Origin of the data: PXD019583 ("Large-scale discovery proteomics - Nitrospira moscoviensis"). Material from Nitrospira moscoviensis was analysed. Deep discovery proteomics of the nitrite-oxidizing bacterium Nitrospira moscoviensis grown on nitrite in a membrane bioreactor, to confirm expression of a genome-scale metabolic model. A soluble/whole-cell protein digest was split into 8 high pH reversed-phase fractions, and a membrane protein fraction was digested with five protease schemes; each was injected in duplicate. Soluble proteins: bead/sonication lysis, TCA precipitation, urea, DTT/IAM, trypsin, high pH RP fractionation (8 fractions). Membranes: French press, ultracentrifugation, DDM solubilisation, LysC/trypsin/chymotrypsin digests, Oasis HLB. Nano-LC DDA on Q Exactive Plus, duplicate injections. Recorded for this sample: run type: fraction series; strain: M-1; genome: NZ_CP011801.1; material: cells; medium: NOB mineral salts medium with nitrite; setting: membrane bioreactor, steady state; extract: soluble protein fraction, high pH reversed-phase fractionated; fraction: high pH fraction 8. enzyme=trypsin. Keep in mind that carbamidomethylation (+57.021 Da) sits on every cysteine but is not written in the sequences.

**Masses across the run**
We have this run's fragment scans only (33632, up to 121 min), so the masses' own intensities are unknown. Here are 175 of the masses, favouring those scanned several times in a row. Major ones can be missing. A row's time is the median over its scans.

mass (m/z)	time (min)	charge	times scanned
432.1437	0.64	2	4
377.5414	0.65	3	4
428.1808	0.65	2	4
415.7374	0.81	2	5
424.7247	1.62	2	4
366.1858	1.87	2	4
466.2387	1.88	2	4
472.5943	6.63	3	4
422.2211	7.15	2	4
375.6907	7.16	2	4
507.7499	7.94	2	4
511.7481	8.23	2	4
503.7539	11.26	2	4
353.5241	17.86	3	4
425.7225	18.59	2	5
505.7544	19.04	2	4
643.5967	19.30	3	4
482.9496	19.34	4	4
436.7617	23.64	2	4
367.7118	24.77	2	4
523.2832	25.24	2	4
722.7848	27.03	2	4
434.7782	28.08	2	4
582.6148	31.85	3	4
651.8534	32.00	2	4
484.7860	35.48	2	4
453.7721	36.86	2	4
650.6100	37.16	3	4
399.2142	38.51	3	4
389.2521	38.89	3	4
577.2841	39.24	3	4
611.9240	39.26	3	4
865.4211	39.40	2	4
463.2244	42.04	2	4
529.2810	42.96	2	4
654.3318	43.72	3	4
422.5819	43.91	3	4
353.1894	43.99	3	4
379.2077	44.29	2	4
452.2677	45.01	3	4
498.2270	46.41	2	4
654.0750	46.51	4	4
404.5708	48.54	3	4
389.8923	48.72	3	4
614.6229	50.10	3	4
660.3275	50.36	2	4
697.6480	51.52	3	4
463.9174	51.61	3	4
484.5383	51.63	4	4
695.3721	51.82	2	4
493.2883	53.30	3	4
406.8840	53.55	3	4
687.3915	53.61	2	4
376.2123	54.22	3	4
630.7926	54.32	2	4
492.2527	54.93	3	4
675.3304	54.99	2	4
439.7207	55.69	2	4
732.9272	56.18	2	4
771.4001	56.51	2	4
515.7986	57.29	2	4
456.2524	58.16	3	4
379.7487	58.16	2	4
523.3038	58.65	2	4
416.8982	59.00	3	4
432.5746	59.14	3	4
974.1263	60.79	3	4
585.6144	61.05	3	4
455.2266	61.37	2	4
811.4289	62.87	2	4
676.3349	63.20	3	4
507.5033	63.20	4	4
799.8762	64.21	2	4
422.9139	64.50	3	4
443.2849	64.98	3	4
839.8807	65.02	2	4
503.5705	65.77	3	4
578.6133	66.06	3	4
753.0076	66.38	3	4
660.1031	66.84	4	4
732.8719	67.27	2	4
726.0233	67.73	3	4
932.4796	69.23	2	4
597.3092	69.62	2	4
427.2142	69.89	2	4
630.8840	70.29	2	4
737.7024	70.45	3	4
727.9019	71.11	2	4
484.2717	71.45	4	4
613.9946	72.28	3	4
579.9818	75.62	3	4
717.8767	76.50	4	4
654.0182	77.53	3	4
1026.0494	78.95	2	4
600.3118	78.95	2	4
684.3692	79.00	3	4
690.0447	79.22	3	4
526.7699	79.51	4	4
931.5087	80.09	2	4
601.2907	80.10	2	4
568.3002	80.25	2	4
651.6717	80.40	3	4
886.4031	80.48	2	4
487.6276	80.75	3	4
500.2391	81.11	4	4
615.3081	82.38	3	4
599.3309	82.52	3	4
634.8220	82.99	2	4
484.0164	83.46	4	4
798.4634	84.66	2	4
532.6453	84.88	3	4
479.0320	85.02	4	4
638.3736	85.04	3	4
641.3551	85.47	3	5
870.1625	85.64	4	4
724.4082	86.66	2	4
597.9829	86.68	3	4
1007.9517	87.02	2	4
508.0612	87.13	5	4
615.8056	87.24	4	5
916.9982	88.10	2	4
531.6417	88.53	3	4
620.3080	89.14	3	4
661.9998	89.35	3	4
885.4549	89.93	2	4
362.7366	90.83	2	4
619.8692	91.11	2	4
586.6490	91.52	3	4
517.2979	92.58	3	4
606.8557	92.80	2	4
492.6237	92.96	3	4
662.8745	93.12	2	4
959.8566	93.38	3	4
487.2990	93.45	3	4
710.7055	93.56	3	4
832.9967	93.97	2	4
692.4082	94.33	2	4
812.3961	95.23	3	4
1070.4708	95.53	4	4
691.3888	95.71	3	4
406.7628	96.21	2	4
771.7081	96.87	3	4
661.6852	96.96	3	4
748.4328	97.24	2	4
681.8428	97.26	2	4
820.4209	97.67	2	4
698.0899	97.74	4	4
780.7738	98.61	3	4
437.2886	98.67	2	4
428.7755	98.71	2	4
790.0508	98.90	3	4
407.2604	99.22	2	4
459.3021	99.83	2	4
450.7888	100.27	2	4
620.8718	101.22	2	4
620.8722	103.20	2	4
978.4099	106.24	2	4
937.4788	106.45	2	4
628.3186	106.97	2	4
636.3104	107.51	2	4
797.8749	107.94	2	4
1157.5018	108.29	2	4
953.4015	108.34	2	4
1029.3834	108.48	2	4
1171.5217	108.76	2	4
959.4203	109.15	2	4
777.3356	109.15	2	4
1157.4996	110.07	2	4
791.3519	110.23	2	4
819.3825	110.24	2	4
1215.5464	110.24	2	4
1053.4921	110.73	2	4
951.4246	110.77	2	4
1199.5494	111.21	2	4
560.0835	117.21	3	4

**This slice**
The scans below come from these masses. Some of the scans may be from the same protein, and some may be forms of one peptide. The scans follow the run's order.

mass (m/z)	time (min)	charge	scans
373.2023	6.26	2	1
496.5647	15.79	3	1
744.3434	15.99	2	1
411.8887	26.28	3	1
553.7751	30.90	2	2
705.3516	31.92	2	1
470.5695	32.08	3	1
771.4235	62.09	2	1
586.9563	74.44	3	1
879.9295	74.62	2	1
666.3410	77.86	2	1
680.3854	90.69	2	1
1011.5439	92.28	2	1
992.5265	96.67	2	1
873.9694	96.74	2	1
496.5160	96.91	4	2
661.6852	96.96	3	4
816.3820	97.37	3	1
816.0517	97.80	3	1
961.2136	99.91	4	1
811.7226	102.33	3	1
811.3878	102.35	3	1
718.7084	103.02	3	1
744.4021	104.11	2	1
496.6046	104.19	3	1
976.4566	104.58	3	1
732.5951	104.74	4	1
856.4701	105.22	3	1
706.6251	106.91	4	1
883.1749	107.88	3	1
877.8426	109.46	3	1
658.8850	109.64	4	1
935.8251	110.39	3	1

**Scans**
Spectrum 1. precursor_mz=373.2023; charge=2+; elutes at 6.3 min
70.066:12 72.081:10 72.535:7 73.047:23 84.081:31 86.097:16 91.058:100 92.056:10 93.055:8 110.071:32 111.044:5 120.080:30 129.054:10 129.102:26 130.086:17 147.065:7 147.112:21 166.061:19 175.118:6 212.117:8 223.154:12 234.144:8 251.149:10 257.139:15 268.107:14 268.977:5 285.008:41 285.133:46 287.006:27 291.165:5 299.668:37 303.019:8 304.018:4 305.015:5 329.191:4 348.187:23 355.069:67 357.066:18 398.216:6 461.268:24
Call: FHIGGSK
ID confidence: 99%
Fragment ions:
147.11  y1
234.14  y2
291.17  y3
348.19  y4
461.27  y5
299.67  y6++
285.13  b2
398.22  b3
129.10  y1-H2O
130.09  y1-NH3
257.14  a2
84.08  immonium K-NH3
86.10  immonium L/I
110.07  immonium H
120.08  immonium F

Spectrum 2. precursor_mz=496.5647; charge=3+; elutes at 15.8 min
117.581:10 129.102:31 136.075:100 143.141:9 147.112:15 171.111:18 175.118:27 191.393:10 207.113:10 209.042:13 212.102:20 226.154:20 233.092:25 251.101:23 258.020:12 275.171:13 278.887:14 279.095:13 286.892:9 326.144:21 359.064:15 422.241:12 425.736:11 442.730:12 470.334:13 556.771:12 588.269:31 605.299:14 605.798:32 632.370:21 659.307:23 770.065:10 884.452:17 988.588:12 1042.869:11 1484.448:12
Call: YDPNNPKAPNSDR
ID confidence: 99%
Fragment ions:
175.12  y1
588.27  y5
659.31  y6
884.45  y8
442.73  y8++
556.77  y10++
605.30  y11++
279.10  b2
251.10  a2
212.10  internal-PN
226.15  internal-PK
326.14  internal-PNN
136.08  immonium Y

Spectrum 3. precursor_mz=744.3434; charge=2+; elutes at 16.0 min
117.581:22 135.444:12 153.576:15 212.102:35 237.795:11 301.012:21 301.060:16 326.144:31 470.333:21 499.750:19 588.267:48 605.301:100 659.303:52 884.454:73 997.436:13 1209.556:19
Same neutral mass as scan 2, at another charge and at about the same time. Shared peaks include scan 2's y5, y6, y8 and y11++.
Call: YDPNNPKAPNSDR
ID confidence: 90%
Fragment ions:
588.27  y5
659.30  y6
884.45  y8
499.75  y9++
605.30  y11++
212.10  internal-PN
326.14  internal-PNN

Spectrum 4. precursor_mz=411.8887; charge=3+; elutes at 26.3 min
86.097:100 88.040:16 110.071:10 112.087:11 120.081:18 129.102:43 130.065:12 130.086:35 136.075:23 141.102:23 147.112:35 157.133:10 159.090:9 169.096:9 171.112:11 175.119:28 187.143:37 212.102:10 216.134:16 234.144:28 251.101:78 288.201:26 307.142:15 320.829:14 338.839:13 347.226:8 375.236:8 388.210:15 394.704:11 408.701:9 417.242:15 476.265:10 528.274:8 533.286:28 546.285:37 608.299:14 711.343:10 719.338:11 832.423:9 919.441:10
Call: APNSDRFVLSK
ID confidence: 99%
Fragment ions:
147.11  y1
234.14  y2
347.23  y3
375.24  y6++
476.27  y8++
533.29  y9++
388.21  y10+++
169.10  b2
129.10  y1-H2O
130.09  y1-NH3
216.13  y2-H2O
141.10  a2
86.10  immonium L/I
88.04  immonium D
112.09  immonium R-NH3
120.08  immonium F

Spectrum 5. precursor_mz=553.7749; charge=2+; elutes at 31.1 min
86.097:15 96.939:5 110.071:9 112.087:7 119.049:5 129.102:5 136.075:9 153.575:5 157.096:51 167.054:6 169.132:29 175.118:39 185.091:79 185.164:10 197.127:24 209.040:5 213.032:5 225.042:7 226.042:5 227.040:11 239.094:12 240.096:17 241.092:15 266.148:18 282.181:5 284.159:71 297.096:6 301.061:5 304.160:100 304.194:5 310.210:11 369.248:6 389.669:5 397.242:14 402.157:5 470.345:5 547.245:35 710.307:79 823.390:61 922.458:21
Call: SPVLYGADER
ID confidence: 99%
Fragment ions:
175.12  y1
304.16  y2
547.25  y5
710.31  y6
823.39  y7
922.46  y8
185.09  b2
284.16  b3
397.24  b4
402.16  y3-NH3
266.15  b3-H2O
157.10  a2
369.25  a4
169.13  internal-PV-CO
197.13  internal-PV
310.21  internal-PVL
86.10  immonium L/I
112.09  immonium R-NH3
136.08  immonium Y

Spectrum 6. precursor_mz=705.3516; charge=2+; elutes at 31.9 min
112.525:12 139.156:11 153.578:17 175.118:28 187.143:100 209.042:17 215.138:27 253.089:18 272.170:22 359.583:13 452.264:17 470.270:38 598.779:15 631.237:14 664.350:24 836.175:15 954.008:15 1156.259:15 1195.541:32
Call: TLSSDLEGHPTPR
ID confidence: 90%
Fragment ions:
175.12  y1
272.17  y2
470.27  y4
664.35  y6
215.14  b2
452.26  y4-H2O
187.14  a2

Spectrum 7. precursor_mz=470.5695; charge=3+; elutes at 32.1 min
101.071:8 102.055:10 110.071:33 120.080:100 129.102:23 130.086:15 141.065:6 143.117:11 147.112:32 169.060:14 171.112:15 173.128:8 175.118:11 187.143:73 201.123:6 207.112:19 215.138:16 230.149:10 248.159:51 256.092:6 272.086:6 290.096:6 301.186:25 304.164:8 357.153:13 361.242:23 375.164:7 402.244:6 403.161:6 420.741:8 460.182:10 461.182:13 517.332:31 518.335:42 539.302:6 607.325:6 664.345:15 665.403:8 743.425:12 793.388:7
The same neutral mass as scan 6, in a different charge state and at about the same time. Shared peaks include that scan's b2, y1 and y6.
Call: TLSSDLEGHPTPR
ID confidence: 90%
Fragment ions:
175.12  y1
607.33  y5
304.16  y5++
664.35  y6
793.39  y7
215.14  b2
187.14  a2
272.09  internal-SSD-H2O
290.10  internal-SSD
102.06  immonium E
110.07  immonium H

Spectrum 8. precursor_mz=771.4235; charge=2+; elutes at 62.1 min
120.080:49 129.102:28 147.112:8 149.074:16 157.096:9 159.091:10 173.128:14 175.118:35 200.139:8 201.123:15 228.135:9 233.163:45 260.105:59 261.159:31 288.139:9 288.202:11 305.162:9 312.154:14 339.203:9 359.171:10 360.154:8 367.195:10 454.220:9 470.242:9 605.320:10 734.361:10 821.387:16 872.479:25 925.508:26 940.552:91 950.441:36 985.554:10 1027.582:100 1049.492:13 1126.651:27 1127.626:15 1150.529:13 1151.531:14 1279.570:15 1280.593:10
Call: GVMQVSPGSNALIIR
ID confidence: 99%
Fragment ions:
175.12  y1
288.20  y2
940.55  y9
1027.58  y10
1126.65  y11
157.10  b2
288.14  b3
129.10  a2
359.17  internal-VMQ

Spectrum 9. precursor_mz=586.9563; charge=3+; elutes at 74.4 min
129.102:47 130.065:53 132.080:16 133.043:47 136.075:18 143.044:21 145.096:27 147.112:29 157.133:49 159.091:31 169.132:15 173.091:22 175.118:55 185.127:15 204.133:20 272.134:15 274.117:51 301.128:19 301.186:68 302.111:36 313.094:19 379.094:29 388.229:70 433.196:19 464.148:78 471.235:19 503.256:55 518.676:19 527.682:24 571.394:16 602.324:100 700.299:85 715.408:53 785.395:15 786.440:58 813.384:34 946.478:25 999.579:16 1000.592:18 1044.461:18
Call: HYGLDNLCAIVDVNR
ID confidence: 99%
Fragment ions:
175.12  y1
388.23  y3
503.26  y4
602.32  y5
715.41  y6
786.44  y7
946.48  y8
301.13  b2
471.24  b4
700.30  b6
813.38  b7
1044.46  b9
272.13  y2-NH3
785.40  a7
157.13  internal-AI-CO
185.13  internal-AI
133.04  immonium C(cam)
136.08  immonium Y

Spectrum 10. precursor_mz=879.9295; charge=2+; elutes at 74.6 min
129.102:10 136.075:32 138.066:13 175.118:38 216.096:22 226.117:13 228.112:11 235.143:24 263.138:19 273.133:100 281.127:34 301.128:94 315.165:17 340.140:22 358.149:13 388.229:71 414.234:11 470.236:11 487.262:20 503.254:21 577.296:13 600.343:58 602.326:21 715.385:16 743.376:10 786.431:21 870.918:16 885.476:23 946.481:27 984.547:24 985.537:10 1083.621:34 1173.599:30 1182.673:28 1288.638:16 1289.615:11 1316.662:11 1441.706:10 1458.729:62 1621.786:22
Same neutral mass as scan 9, at another charge and at about the same time. Recurring here: that scan's b2, y1, y3, y4, y5 and y8.
Call: HYGLDNLCAIVDVNR
ID confidence: 99%
Fragment ions:
175.12  y1
388.23  y3
503.25  y4
602.33  y5
946.48  y8
1173.60  y10
1458.73  y13
1621.79  y14
301.13  b2
358.15  b3
1441.71  y13-NH3
340.14  b3-H2O
273.13  a2
870.92  precursor-H2O++
136.08  immonium Y

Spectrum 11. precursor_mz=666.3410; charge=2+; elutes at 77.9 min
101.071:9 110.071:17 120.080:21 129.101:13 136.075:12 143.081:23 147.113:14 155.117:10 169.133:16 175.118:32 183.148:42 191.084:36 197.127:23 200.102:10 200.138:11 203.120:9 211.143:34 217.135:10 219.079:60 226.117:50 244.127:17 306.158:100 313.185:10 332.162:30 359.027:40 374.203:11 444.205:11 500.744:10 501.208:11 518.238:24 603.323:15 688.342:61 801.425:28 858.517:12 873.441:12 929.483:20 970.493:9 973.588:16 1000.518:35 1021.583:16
Call: SMIAQLGLPDMR
ID confidence: 99%
Fragment ions:
175.12  y1
306.16  y2
518.24  y4
688.34  y6
801.43  y7
929.48  y8
1000.52  y9
219.08  b2
332.16  b3
501.21  y4-NH3
191.08  a2
183.15  internal-LP-CO
200.10  internal-AQ
211.14  internal-LP
313.19  internal-IAQ
101.07  immonium Q

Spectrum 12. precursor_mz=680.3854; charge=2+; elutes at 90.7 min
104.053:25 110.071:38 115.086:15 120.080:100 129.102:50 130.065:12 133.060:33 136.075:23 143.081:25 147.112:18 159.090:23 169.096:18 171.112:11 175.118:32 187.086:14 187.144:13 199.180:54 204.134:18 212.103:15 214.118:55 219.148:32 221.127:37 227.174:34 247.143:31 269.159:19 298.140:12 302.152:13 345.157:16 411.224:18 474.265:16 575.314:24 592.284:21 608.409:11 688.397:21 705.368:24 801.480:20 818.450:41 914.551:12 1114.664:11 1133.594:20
Call: LLDSILLSAMQR
ID confidence: 90%
Fragment ions:
175.12  y1
592.28  y5
705.37  y6
818.45  y7
1133.59  y10
227.17  b2
411.22  b4-H2O
199.18  a2
104.05  immonium M

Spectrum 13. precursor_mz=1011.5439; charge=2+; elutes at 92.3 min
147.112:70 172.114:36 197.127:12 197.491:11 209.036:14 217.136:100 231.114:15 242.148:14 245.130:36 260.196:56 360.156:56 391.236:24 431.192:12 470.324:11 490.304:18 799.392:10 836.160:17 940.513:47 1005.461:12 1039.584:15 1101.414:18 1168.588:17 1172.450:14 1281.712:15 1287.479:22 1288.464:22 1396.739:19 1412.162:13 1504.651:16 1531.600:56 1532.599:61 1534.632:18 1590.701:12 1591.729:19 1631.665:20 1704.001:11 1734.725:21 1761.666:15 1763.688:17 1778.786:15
Call: QLVDGLDLEVPQVQIEAR
ID confidence: 90%
Fragment ions:
940.51  y8
1039.58  y9
1281.71  y11
1396.74  y12
242.15  b2

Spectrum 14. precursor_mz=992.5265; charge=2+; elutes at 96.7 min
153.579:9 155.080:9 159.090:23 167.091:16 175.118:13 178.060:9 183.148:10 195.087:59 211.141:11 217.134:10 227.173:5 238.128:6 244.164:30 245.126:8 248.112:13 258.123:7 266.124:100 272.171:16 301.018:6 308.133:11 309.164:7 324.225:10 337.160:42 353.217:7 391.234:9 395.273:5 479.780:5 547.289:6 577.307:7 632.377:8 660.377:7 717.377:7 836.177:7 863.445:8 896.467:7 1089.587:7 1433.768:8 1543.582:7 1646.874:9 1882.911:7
Call: GHAAPLLYAAWAEAGLFPK via the M+1 peak
ID confidence: 99%
Fragment ions:
244.16  y2
391.23  y3
632.38  y6
1089.59  y10
1646.87  y15
195.09  b2
266.12  b3
337.16  b4
547.29  b6
660.38  b7
248.11  b3-H2O
167.09  a2
238.13  a3
309.16  a4
183.15  internal-PL-CO
211.14  internal-PL
217.13  internal-FP-CO
227.17  internal-LL
245.13  internal-FP
258.12  internal-AW
324.23  internal-PLL
353.22  internal-AAPL
159.09  immonium W

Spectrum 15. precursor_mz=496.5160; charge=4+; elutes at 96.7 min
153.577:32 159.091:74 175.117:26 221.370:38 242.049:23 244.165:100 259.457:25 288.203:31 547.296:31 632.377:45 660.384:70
Call: GHAAPLLYAAWAEAGLFPK
ID confidence: 60%
Alternatives: something else [40%]
Fragment ions:
244.17  y2
632.38  y6
547.30  b6
660.38  b7
159.09  immonium W

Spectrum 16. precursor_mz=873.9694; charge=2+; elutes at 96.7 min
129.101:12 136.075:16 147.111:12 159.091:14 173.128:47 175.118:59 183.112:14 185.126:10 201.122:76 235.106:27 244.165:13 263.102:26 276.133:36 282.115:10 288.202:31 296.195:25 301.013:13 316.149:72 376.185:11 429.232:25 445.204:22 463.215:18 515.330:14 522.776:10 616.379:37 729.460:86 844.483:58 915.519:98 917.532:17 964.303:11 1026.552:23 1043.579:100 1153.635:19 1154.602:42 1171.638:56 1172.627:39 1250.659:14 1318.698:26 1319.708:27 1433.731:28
Call: ISLDFQQADITNILR
ID confidence: 99%
Fragment ions:
175.12  y1
288.20  y2
515.33  y4
616.38  y5
729.46  y6
844.48  y7
915.52  y8
1043.58  y9
1171.64  y10
1318.70  y11
1433.73  y12
201.12  b2
429.23  b4
1026.55  y9-NH3
1153.64  y10-H2O
1154.60  y10-NH3
183.11  b2-H2O
296.20  b3-H2O
173.13  a2
235.11  internal-DF-CO
263.10  internal-DF
276.13  internal-FQ
316.15  internal-SLD
376.19  internal-LDF
463.22  internal-SLDF
1319.71  y11 13C

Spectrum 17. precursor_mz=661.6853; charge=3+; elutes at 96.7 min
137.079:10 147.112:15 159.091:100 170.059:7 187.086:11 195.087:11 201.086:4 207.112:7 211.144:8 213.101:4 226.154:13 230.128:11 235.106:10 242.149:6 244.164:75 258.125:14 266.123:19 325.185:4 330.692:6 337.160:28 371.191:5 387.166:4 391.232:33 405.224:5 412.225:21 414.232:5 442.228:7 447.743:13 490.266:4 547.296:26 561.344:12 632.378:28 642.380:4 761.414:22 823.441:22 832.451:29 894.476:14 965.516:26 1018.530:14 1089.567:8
Call: GHAAPLLYAAWAEAGLFPK
ID confidence: 99%
Fragment ions:
147.11  y1
244.16  y2
391.23  y3
632.38  y6
761.41  y7
832.45  y8
1018.53  y9
1089.57  y10
195.09  b2
266.12  b3
337.16  b4
547.30  b6
330.69  b7++
823.44  b8
412.23  b8++
894.48  b9
447.74  b9++
965.52  b10
226.15  y2-H2O
201.09  internal-AE
207.11  internal-YA-CO
211.14  internal-PL
230.13  internal-AW-CO
235.11  internal-YA
242.15  internal-AGL
258.13  internal-AW
371.19  internal-EAGL
387.17  internal-WAE
159.09  immonium W

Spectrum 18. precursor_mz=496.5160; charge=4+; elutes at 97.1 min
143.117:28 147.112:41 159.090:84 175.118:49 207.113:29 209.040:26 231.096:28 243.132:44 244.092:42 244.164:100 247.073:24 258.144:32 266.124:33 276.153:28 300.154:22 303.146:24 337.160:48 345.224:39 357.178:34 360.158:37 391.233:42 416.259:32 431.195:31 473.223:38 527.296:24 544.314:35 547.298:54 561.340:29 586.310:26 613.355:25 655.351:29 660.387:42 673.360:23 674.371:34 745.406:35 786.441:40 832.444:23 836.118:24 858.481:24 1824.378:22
Same neutral mass as scan 17, at another charge and at about the same time. Shared peaks include that scan's b3, b4, b6, y1, y2, y3 and y8.
Call: GHAAPLLYAAWAEAGLFPK
ID confidence: 99%
Fragment ions:
147.11  y1
244.16  y2
391.23  y3
561.34  y5
832.44  y8
266.12  b3
337.16  b4
547.30  b6
660.39  b7
544.31  y5-NH3
159.09  immonium W

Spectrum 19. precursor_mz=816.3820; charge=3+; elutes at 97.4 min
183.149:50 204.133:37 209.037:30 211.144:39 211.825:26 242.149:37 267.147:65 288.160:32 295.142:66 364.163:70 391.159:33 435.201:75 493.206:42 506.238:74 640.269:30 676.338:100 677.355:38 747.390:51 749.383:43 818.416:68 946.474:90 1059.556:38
Call: FFEN[Deamidated]FIAEQNM[Oxidation]LGAAAGLAACGK
ID confidence: 45%
Alternatives: FFENFIAEQN[Deamidated]M[Oxidation]LGAAAGLAACGK [25%]; FFENFIAEQNM[Oxidation]LGAAAGLAACGK via the M+1 peak [10%]; FFENFIAEQ[Deamidated]NM[Oxidation]LGAAAGLAACGK [10%]
Fragment ions (best match):
204.13  y2
364.16  y3
435.20  y4
506.24  y5
676.34  y7
818.42  y9
946.47  y11
1059.56  y12
295.14  b2
267.15  a2
242.15  internal-LGA

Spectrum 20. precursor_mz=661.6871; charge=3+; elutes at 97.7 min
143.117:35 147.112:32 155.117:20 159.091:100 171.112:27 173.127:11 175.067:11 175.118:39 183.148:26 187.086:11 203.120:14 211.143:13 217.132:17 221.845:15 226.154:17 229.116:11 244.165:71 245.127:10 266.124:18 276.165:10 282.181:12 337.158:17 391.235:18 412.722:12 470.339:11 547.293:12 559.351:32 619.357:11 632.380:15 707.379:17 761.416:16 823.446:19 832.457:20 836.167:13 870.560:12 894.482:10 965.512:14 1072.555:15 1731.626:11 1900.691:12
Same neutral mass as scan 18, at another charge. Shared peaks include that scan's b3, b4, b6, y1, y2, y3 and y8.
Call: GHAAPLLYAAWAEAGLFPK
ID confidence: 99%
Fragment ions:
147.11  y1
244.17  y2
391.24  y3
632.38  y6
761.42  y7
832.46  y8
266.12  b3
337.16  b4
547.29  b6
823.45  b8
894.48  b9
965.51  b10
226.15  y2-H2O
1072.56  y10-NH3
143.12  internal-GL-CO
171.11  internal-GL
183.15  internal-PL-CO
211.14  internal-PL
217.13  internal-FP-CO
245.13  internal-FP
282.18  internal-APL
159.09  immonium W

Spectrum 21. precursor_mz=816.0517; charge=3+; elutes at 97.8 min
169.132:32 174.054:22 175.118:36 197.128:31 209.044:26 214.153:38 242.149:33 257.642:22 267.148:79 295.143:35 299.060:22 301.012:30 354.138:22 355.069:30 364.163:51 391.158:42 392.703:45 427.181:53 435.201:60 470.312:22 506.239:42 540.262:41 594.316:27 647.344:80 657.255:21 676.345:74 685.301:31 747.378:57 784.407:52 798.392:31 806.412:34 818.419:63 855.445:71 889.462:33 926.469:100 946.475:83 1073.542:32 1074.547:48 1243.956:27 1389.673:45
Call: FFENFIAEQNM[Oxidation]LGAAAGLAACGK
ID confidence: 99%
Fragment ions:
364.16  y3
435.20  y4
506.24  y5
676.35  y7
747.38  y8
818.42  y9
889.46  y10
946.48  y11
295.14  b2
685.30  b5
798.39  b6
267.15  a2
242.15  internal-LGA
391.16  internal-FEN

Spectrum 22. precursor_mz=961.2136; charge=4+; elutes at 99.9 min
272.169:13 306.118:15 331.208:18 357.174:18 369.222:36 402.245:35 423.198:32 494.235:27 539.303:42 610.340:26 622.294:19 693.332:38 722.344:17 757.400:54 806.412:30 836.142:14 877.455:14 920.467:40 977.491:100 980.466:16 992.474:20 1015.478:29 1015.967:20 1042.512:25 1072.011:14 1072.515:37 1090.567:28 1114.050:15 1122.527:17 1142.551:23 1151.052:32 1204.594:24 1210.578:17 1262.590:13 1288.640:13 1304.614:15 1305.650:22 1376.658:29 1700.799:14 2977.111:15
Call: unknown

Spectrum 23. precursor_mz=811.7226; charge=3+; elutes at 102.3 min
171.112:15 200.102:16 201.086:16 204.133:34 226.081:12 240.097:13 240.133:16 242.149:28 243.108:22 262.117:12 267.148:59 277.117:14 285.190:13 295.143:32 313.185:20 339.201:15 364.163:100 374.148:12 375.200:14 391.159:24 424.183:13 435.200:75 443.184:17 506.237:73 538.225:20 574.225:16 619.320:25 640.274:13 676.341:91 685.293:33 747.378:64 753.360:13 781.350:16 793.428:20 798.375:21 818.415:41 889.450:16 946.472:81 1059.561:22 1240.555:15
Call: FFENFIAEQNMLGAAAGLAACGK via the M+3 peak
ID confidence: 98%
Fragment ions:
204.13  y2
364.16  y3
435.20  y4
506.24  y5
619.32  y6
676.34  y7
747.38  y8
818.42  y9
889.45  y10
946.47  y11
1059.56  y12
295.14  b2
424.18  b3
538.23  b4
685.29  b5
798.38  b6
1240.56  b10
781.35  b6-NH3
267.15  a2
171.11  internal-LG
200.10  internal-GAA
201.09  internal-AE
242.15  internal-LGA
243.11  internal-QN
262.12  internal-NF
277.12  internal-FE
313.19  internal-LGAA
374.15  internal-QNM
375.20  internal-NFI
391.16  internal-FEN
443.18  internal-AEQN

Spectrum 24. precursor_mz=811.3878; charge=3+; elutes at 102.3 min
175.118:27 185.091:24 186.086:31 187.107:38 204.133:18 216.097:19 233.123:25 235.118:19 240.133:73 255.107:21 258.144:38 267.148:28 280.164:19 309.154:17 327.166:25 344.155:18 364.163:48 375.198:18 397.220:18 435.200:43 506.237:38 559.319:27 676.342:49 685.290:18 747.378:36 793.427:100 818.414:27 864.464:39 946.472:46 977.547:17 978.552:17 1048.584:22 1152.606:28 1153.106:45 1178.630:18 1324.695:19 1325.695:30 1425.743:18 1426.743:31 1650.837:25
Call: FFENFIAEQNMLGAAAGLAACGK via the M+2 peak
ID confidence: 85%
Alternatives: something else [15%]
Fragment ions:
204.13  y2
364.16  y3
435.20  y4
506.24  y5
676.34  y7
747.38  y8
818.41  y9
946.47  y11
685.29  b5
187.11  y2-NH3
267.15  a2
375.20  internal-NFI

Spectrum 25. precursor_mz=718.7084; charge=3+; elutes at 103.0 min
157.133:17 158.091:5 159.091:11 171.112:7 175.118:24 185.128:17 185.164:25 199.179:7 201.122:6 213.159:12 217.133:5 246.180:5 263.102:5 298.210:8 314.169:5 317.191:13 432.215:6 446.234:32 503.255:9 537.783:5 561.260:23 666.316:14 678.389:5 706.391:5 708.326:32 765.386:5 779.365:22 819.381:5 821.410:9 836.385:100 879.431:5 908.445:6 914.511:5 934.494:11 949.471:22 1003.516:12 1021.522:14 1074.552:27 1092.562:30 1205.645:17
Call: ALIVDGHDLSALLGAFDEAAR
ID confidence: 99%
Fragment ions:
175.12  y1
317.19  y3
446.23  y4
561.26  y5
708.33  y6
779.37  y7
836.39  y8
949.47  y9
185.13  b2
298.21  b3
706.39  b7
821.41  b8
934.49  b9
1021.52  b10
1092.56  b11
1205.65  b12
158.09  y1-NH3
1003.52  b10-H2O
1074.55  b11-H2O
537.78  b11-H2O++
157.13  a2
678.39  a7
171.11  internal-LG
185.16  internal-IV-CO
201.12  internal-LS
213.16  internal-IV
263.10  internal-FD

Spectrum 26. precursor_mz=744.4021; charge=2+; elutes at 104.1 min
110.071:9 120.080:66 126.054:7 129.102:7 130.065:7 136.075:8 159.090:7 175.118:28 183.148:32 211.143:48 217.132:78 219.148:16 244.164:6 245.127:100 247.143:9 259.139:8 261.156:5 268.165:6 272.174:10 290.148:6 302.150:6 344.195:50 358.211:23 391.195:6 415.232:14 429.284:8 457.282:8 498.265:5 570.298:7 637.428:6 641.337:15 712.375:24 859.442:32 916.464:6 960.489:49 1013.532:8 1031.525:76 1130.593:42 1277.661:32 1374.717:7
Call: IPFVATFAAFFTR
ID confidence: 99%
Fragment ions:
175.12  y1
570.30  y4
641.34  y5
712.38  y6
859.44  y7
960.49  y8
1031.53  y9
1130.59  y10
1277.66  y11
1374.72  y12
211.14  b2
358.21  b3
457.28  b4
259.14  y2-NH3
183.15  a2
429.28  a4
217.13  internal-PF-CO
219.15  internal-FV-CO
245.13  internal-PF
247.14  internal-FV
290.15  internal-FAA
344.20  internal-PFV
391.20  internal-ATFA
415.23  internal-PFVA
120.08  immonium F

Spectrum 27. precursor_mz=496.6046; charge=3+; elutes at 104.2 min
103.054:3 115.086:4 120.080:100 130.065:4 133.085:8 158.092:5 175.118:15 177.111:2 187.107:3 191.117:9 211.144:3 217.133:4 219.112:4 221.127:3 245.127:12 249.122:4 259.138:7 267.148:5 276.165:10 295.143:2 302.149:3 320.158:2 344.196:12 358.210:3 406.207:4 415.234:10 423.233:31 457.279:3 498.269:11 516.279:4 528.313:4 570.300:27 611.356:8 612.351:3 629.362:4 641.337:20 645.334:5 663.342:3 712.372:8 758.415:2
Same neutral mass as scan 26, at another charge and at about the same time. Shared peaks include scan 26's b2, b3, b4, y1, y4, y5 and y6.
Call: IPFVATFAAFFTR
ID confidence: 99%
Fragment ions:
175.12  y1
276.17  y2
423.23  y3
570.30  y4
641.34  y5
712.37  y6
211.14  b2
358.21  b3
457.28  b4
528.31  b5
629.36  b6
158.09  y1-NH3
259.14  y2-NH3
406.21  y3-NH3
611.36  b6-H2O
758.42  b7-H2O
191.12  internal-FA-CO
217.13  internal-PF-CO
219.11  internal-FA
221.13  internal-TF-CO
245.13  internal-PF
249.12  internal-TF
267.15  internal-FF-CO
295.14  internal-FF
302.15  internal-ATF-H2O
320.16  internal-ATF
344.20  internal-PFV
415.23  internal-PFVA
516.28  internal-PFVAT
663.34  internal-PFVATF
120.08  immonium F

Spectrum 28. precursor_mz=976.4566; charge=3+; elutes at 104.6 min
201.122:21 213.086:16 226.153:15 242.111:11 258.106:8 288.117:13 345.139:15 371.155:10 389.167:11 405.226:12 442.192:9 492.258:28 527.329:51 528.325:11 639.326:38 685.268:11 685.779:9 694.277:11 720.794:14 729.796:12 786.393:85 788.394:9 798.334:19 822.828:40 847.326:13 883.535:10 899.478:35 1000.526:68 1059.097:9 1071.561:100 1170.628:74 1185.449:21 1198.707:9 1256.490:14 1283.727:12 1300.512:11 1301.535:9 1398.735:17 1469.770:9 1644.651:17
Call: ATSEAGSGHPSSCASAADIVATLFFSVMR
ID confidence: 99%
Fragment ions:
405.23  y3
492.26  y4
639.33  y5
786.39  y6
899.48  y7
1000.53  y8
1071.56  y9
1170.63  y10
1398.74  y12
1469.77  y13
389.17  b4
798.33  b9
1300.51  b14
694.28  b15++
729.80  b16++
1644.65  b18
822.83  b18++
242.11  b3-H2O
371.16  b4-H2O
442.19  b5-H2O
685.27  b15-H2O++
720.79  b16-H2O++
258.11  internal-EAG
288.12  internal-SEA
345.14  internal-SEAG

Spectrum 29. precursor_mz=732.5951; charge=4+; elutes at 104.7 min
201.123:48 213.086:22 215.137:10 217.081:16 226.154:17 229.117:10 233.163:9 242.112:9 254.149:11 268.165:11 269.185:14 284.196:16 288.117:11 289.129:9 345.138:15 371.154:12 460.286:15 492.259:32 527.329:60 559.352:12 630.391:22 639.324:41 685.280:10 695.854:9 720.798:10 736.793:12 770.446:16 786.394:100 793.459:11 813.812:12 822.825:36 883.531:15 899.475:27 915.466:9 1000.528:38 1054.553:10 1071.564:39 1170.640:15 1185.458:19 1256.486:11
The same neutral mass as scan 28, in a different charge state and at about the same time. Recurring here: that scan's b18++, y4, y5, y6, y7, y8, y9 and y10.
Call: ATSEAGSGHPSSCASAADIVATLFFSVMR
ID confidence: 90%
Fragment ions:
492.26  y4
639.32  y5
786.39  y6
899.48  y7
1000.53  y8
1071.56  y9
1170.64  y10
822.83  b18++
289.13  y2-NH3
1054.55  y9-NH3
242.11  b3-H2O
371.15  b4-H2O
685.28  b15-H2O++
720.80  b16-H2O++
813.81  b18-H2O++
201.12  internal-DI-CO
215.14  internal-TL
217.08  internal-SE
229.12  internal-DI
284.20  internal-IVA
288.12  internal-SEA
345.14  internal-SEAG

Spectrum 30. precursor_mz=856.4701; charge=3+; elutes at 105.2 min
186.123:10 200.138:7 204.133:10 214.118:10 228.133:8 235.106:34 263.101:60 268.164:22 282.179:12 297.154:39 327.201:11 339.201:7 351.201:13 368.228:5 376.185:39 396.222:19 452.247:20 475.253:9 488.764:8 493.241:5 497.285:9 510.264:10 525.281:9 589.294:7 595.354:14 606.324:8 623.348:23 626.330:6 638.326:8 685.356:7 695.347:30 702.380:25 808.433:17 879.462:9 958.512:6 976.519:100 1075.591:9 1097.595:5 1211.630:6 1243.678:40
Call: DFLVNLPAQVGGLPAVPAIGWTFGK
ID confidence: 99%
Fragment ions:
204.13  y2
351.20  y3
452.25  y4
638.33  y5
695.35  y6
808.43  y7
879.46  y8
976.52  y9
488.76  y9++
1075.59  y10
1243.68  y12
263.10  b2
376.19  b3
475.25  b4
589.29  b5
702.38  b6
1097.60  b10
1211.63  b12
186.12  y2-H2O
958.51  y9-H2O
685.36  b6-NH3
235.11  a2
200.14  internal-NL-CO
214.12  internal-VN
228.13  internal-NL
268.16  internal-GLP
282.18  internal-LPA
297.15  internal-PAQ
327.20  internal-LVN
339.20  internal-GLPA
396.22  internal-NLPA
510.26  internal-PAQVGG
525.28  internal-PAIGW
626.33  internal-PAIGWT

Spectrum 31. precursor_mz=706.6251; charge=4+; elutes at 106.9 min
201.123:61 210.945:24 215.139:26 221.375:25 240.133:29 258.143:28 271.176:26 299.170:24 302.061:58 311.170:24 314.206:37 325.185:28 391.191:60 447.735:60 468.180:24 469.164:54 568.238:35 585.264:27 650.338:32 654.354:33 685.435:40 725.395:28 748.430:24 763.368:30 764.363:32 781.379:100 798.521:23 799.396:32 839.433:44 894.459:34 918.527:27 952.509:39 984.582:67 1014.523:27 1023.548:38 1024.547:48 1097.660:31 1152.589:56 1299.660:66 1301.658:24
Call: QNAGDVLTIVAAGVTLFEALNAHEQLK via the M+1 peak
ID confidence: 90%
Fragment ions:
654.35  y5
725.40  y6
839.43  y7
952.51  y8
1023.55  y9
1152.59  y10
1299.66  y11
650.34  y11++
585.26  b6
799.40  b8
468.18  b5-H2O
469.16  b5-NH3
568.24  b6-NH3
781.38  b8-H2O
894.46  b9-H2O
201.12  internal-VT
215.14  internal-LT
240.13  internal-GVT-H2O
258.14  internal-GVT
299.17  internal-ALN
314.21  internal-VLT
1024.55  y9 13C

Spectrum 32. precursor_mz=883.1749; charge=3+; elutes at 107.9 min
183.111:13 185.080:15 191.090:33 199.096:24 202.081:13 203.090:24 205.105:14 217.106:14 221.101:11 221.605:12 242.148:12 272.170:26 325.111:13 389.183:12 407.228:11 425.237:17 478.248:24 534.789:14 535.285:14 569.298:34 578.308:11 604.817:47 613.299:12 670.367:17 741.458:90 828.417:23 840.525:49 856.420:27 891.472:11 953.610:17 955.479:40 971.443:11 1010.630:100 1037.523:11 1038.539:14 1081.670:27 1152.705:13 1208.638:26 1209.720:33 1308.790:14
Call: VAAM[Oxidation]PGAELVISAIVGAAGLVPTLAAIR
ID confidence: 90%
Fragment ions:
741.46  y7
840.53  y8
953.61  y9
1010.63  y10
1081.67  y11
1152.71  y12
1209.72  y13
1308.79  y14
242.15  b3
389.18  b4
856.42  b9
955.48  b10
1208.64  b13-H2O

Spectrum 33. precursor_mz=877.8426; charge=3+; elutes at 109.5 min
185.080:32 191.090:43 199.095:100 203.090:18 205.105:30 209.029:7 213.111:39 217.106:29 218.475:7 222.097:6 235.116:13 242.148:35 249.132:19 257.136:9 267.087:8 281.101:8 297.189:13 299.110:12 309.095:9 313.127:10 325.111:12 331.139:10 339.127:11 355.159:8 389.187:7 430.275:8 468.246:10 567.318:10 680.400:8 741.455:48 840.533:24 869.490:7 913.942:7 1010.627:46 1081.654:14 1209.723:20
Relative to scan 32, this peptide measures about 16.00 Da lighter. Shared peaks include that scan's b3, y7, y8, y10, y11 and y13.
Call: VAAMPGAELVISAIVGAAGLVPTLAAIR
ID confidence: 90%
Fragment ions:
430.28  y4
741.46  y7
840.53  y8
1010.63  y10
1081.65  y11
1209.72  y13
242.15  b3
355.16  internal-PGAE
468.25  internal-PGAEL

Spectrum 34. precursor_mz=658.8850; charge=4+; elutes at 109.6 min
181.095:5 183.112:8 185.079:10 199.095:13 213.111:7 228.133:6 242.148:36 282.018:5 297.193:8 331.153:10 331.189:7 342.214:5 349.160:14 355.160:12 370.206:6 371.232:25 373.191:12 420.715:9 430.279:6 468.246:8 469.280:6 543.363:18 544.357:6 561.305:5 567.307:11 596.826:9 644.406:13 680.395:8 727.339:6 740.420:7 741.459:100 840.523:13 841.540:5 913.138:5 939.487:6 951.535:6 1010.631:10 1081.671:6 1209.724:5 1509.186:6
Call: VAAMPGAELVISAIVGAAGLVPTLAAIR via the M+1 peak
ID confidence: 90%
Fragment ions:
430.28  y4
543.36  y5
644.41  y6
741.46  y7
371.23  y7++
840.52  y8
1010.63  y10
1081.67  y11
1209.72  y13
242.15  b3
373.19  b4
727.34  b8
939.49  b10
342.21  y3-NH3
228.13  internal-VGA
355.16  internal-PGAE
468.25  internal-PGAEL
567.31  internal-PGAELV

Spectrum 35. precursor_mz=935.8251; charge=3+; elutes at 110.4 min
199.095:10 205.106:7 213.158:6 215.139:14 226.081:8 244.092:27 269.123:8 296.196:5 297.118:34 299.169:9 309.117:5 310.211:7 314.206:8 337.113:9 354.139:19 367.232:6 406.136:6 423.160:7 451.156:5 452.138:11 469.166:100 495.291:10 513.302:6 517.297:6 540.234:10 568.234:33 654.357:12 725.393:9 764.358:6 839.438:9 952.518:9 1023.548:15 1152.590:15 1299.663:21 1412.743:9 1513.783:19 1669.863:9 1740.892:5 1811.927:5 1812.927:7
Call: [Gln->pyro-Glu]-QNAGDVLTIVAAGVTLFEALNAHEQLK
ID confidence: 99%
Fragment ions:
517.30  y4
654.36  y5
725.39  y6
839.44  y7
952.52  y8
1023.55  y9
1152.59  y10
1299.66  y11
1412.74  y12
1513.78  y13
1669.86  y15
226.08  b2
297.12  b3
354.14  b4
469.17  b5
568.23  b6
337.11  b4-NH3
451.16  b5-H2O
452.14  b5-NH3
764.36  b8-H2O
269.12  a3
213.16  internal-VL
215.14  internal-LT
244.09  internal-AGD
296.20  internal-VLT-H2O
299.17  internal-ALN
314.21  internal-VLT

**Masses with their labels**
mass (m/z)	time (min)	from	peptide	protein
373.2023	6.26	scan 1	FHIGGSK	Tktl
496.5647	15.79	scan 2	YDPNNPKAPNSDR	Tktl
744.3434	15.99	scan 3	YDPNNPKAPNSDR	Tktl
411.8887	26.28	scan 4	APNSDRFVLSK	Tktl
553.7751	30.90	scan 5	SPVLYGADER	Tktl
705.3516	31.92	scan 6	TLSSDLEGHPTPR	Tktl
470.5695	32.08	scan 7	TLSSDLEGHPTPR	Tktl
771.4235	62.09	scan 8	GVMQVSPGSNALIIR	Putative Type IV pili biogenesis protein PilQ (A0A0K2G9X9)
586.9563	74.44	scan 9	HYGLDNLCAIVDVNR	Tktl
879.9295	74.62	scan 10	HYGLDNLCAIVDVNR	Tktl
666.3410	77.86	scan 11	SMIAQLGLPDMR	dxr
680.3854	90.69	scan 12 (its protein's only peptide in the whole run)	LLDSILLSAMQR	gspE (rests on one peptide)
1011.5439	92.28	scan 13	QLVDGLDLEVPQVQIEAR	Putative Type IV pili biogenesis protein PilQ (A0A0K2G9X9)
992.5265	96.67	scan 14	GHAAPLLYAAWAEAGLFPK via the M+1 peak	Tktl
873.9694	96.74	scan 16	ISLDFQQADITNILR	Putative Type IV pili biogenesis protein PilQ (A0A0K2G9X9)
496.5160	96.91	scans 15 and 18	GHAAPLLYAAWAEAGLFPK	Tktl
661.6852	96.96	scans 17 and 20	GHAAPLLYAAWAEAGLFPK	Tktl
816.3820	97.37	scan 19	FFEN[Deamidated]FIAEQNM[Oxidation]LGAAAGLAACGK (uncertain)	Tktl
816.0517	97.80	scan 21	FFENFIAEQNM[Oxidation]LGAAAGLAACGK	Tktl
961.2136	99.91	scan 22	unlabelled	-
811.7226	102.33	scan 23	FFENFIAEQNMLGAAAGLAACGK via the M+3 peak	Tktl
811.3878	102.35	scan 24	FFENFIAEQNMLGAAAGLAACGK via the M+2 peak	Tktl
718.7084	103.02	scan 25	ALIVDGHDLSALLGAFDEAAR	Tktl
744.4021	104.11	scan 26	IPFVATFAAFFTR	Tktl
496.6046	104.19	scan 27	IPFVATFAAFFTR	Tktl
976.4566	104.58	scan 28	ATSEAGSGHPSSCASAADIVATLFFSVMR	Tktl
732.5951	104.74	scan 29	ATSEAGSGHPSSCASAADIVATLFFSVMR	Tktl
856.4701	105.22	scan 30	DFLVNLPAQVGGLPAVPAIGWTFGK	Putative Type IV pili biogenesis protein PilQ (A0A0K2G9X9)
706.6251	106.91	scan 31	QNAGDVLTIVAAGVTLFEALNAHEQLK via the M+1 peak	Tktl
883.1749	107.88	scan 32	VAAM[Oxidation]PGAELVISAIVGAAGLVPTLAAIR	dxr
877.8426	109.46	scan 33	VAAMPGAELVISAIVGAAGLVPTLAAIR	dxr
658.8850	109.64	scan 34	VAAMPGAELVISAIVGAAGLVPTLAAIR via the M+1 peak	dxr
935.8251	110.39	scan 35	[Gln->pyro-Glu]-QNAGDVLTIVAAGVTLFEALNAHEQLK	Tktl

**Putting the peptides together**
- Scans 1, 2, 3, 4, 5, 6, 7, 9, 10, 14, 17, 18, 19, 20, 21, 23, 24, 25, 26, 27, 28, 29, 31 and 35: 12 peptides of Transketolase (Tktl, A0A0K2GG43). These scans cover residues 28-93, 101-113, 171-185, 212-232, 361-396, 478-494 and 498-524 of its 621 residues. Scan 15 may belong here too.
- Scans 8, 13, 16 and 30: 4 peptides of Putative Type IV pili biogenesis protein PilQ (NITMOv2_1246, A0A0K2G9X9). These scans cover residues 238-252, 358-372, 383-400 and 457-481 of its 656 residues.
- Scans 11, 32, 33 and 34: 2 peptides of 1-deoxy-D-xylulose 5-phosphate reductoisomerase (dxr, A0A0K2GA35). These scans cover residues 86-113 and 254-265 of its 386 residues.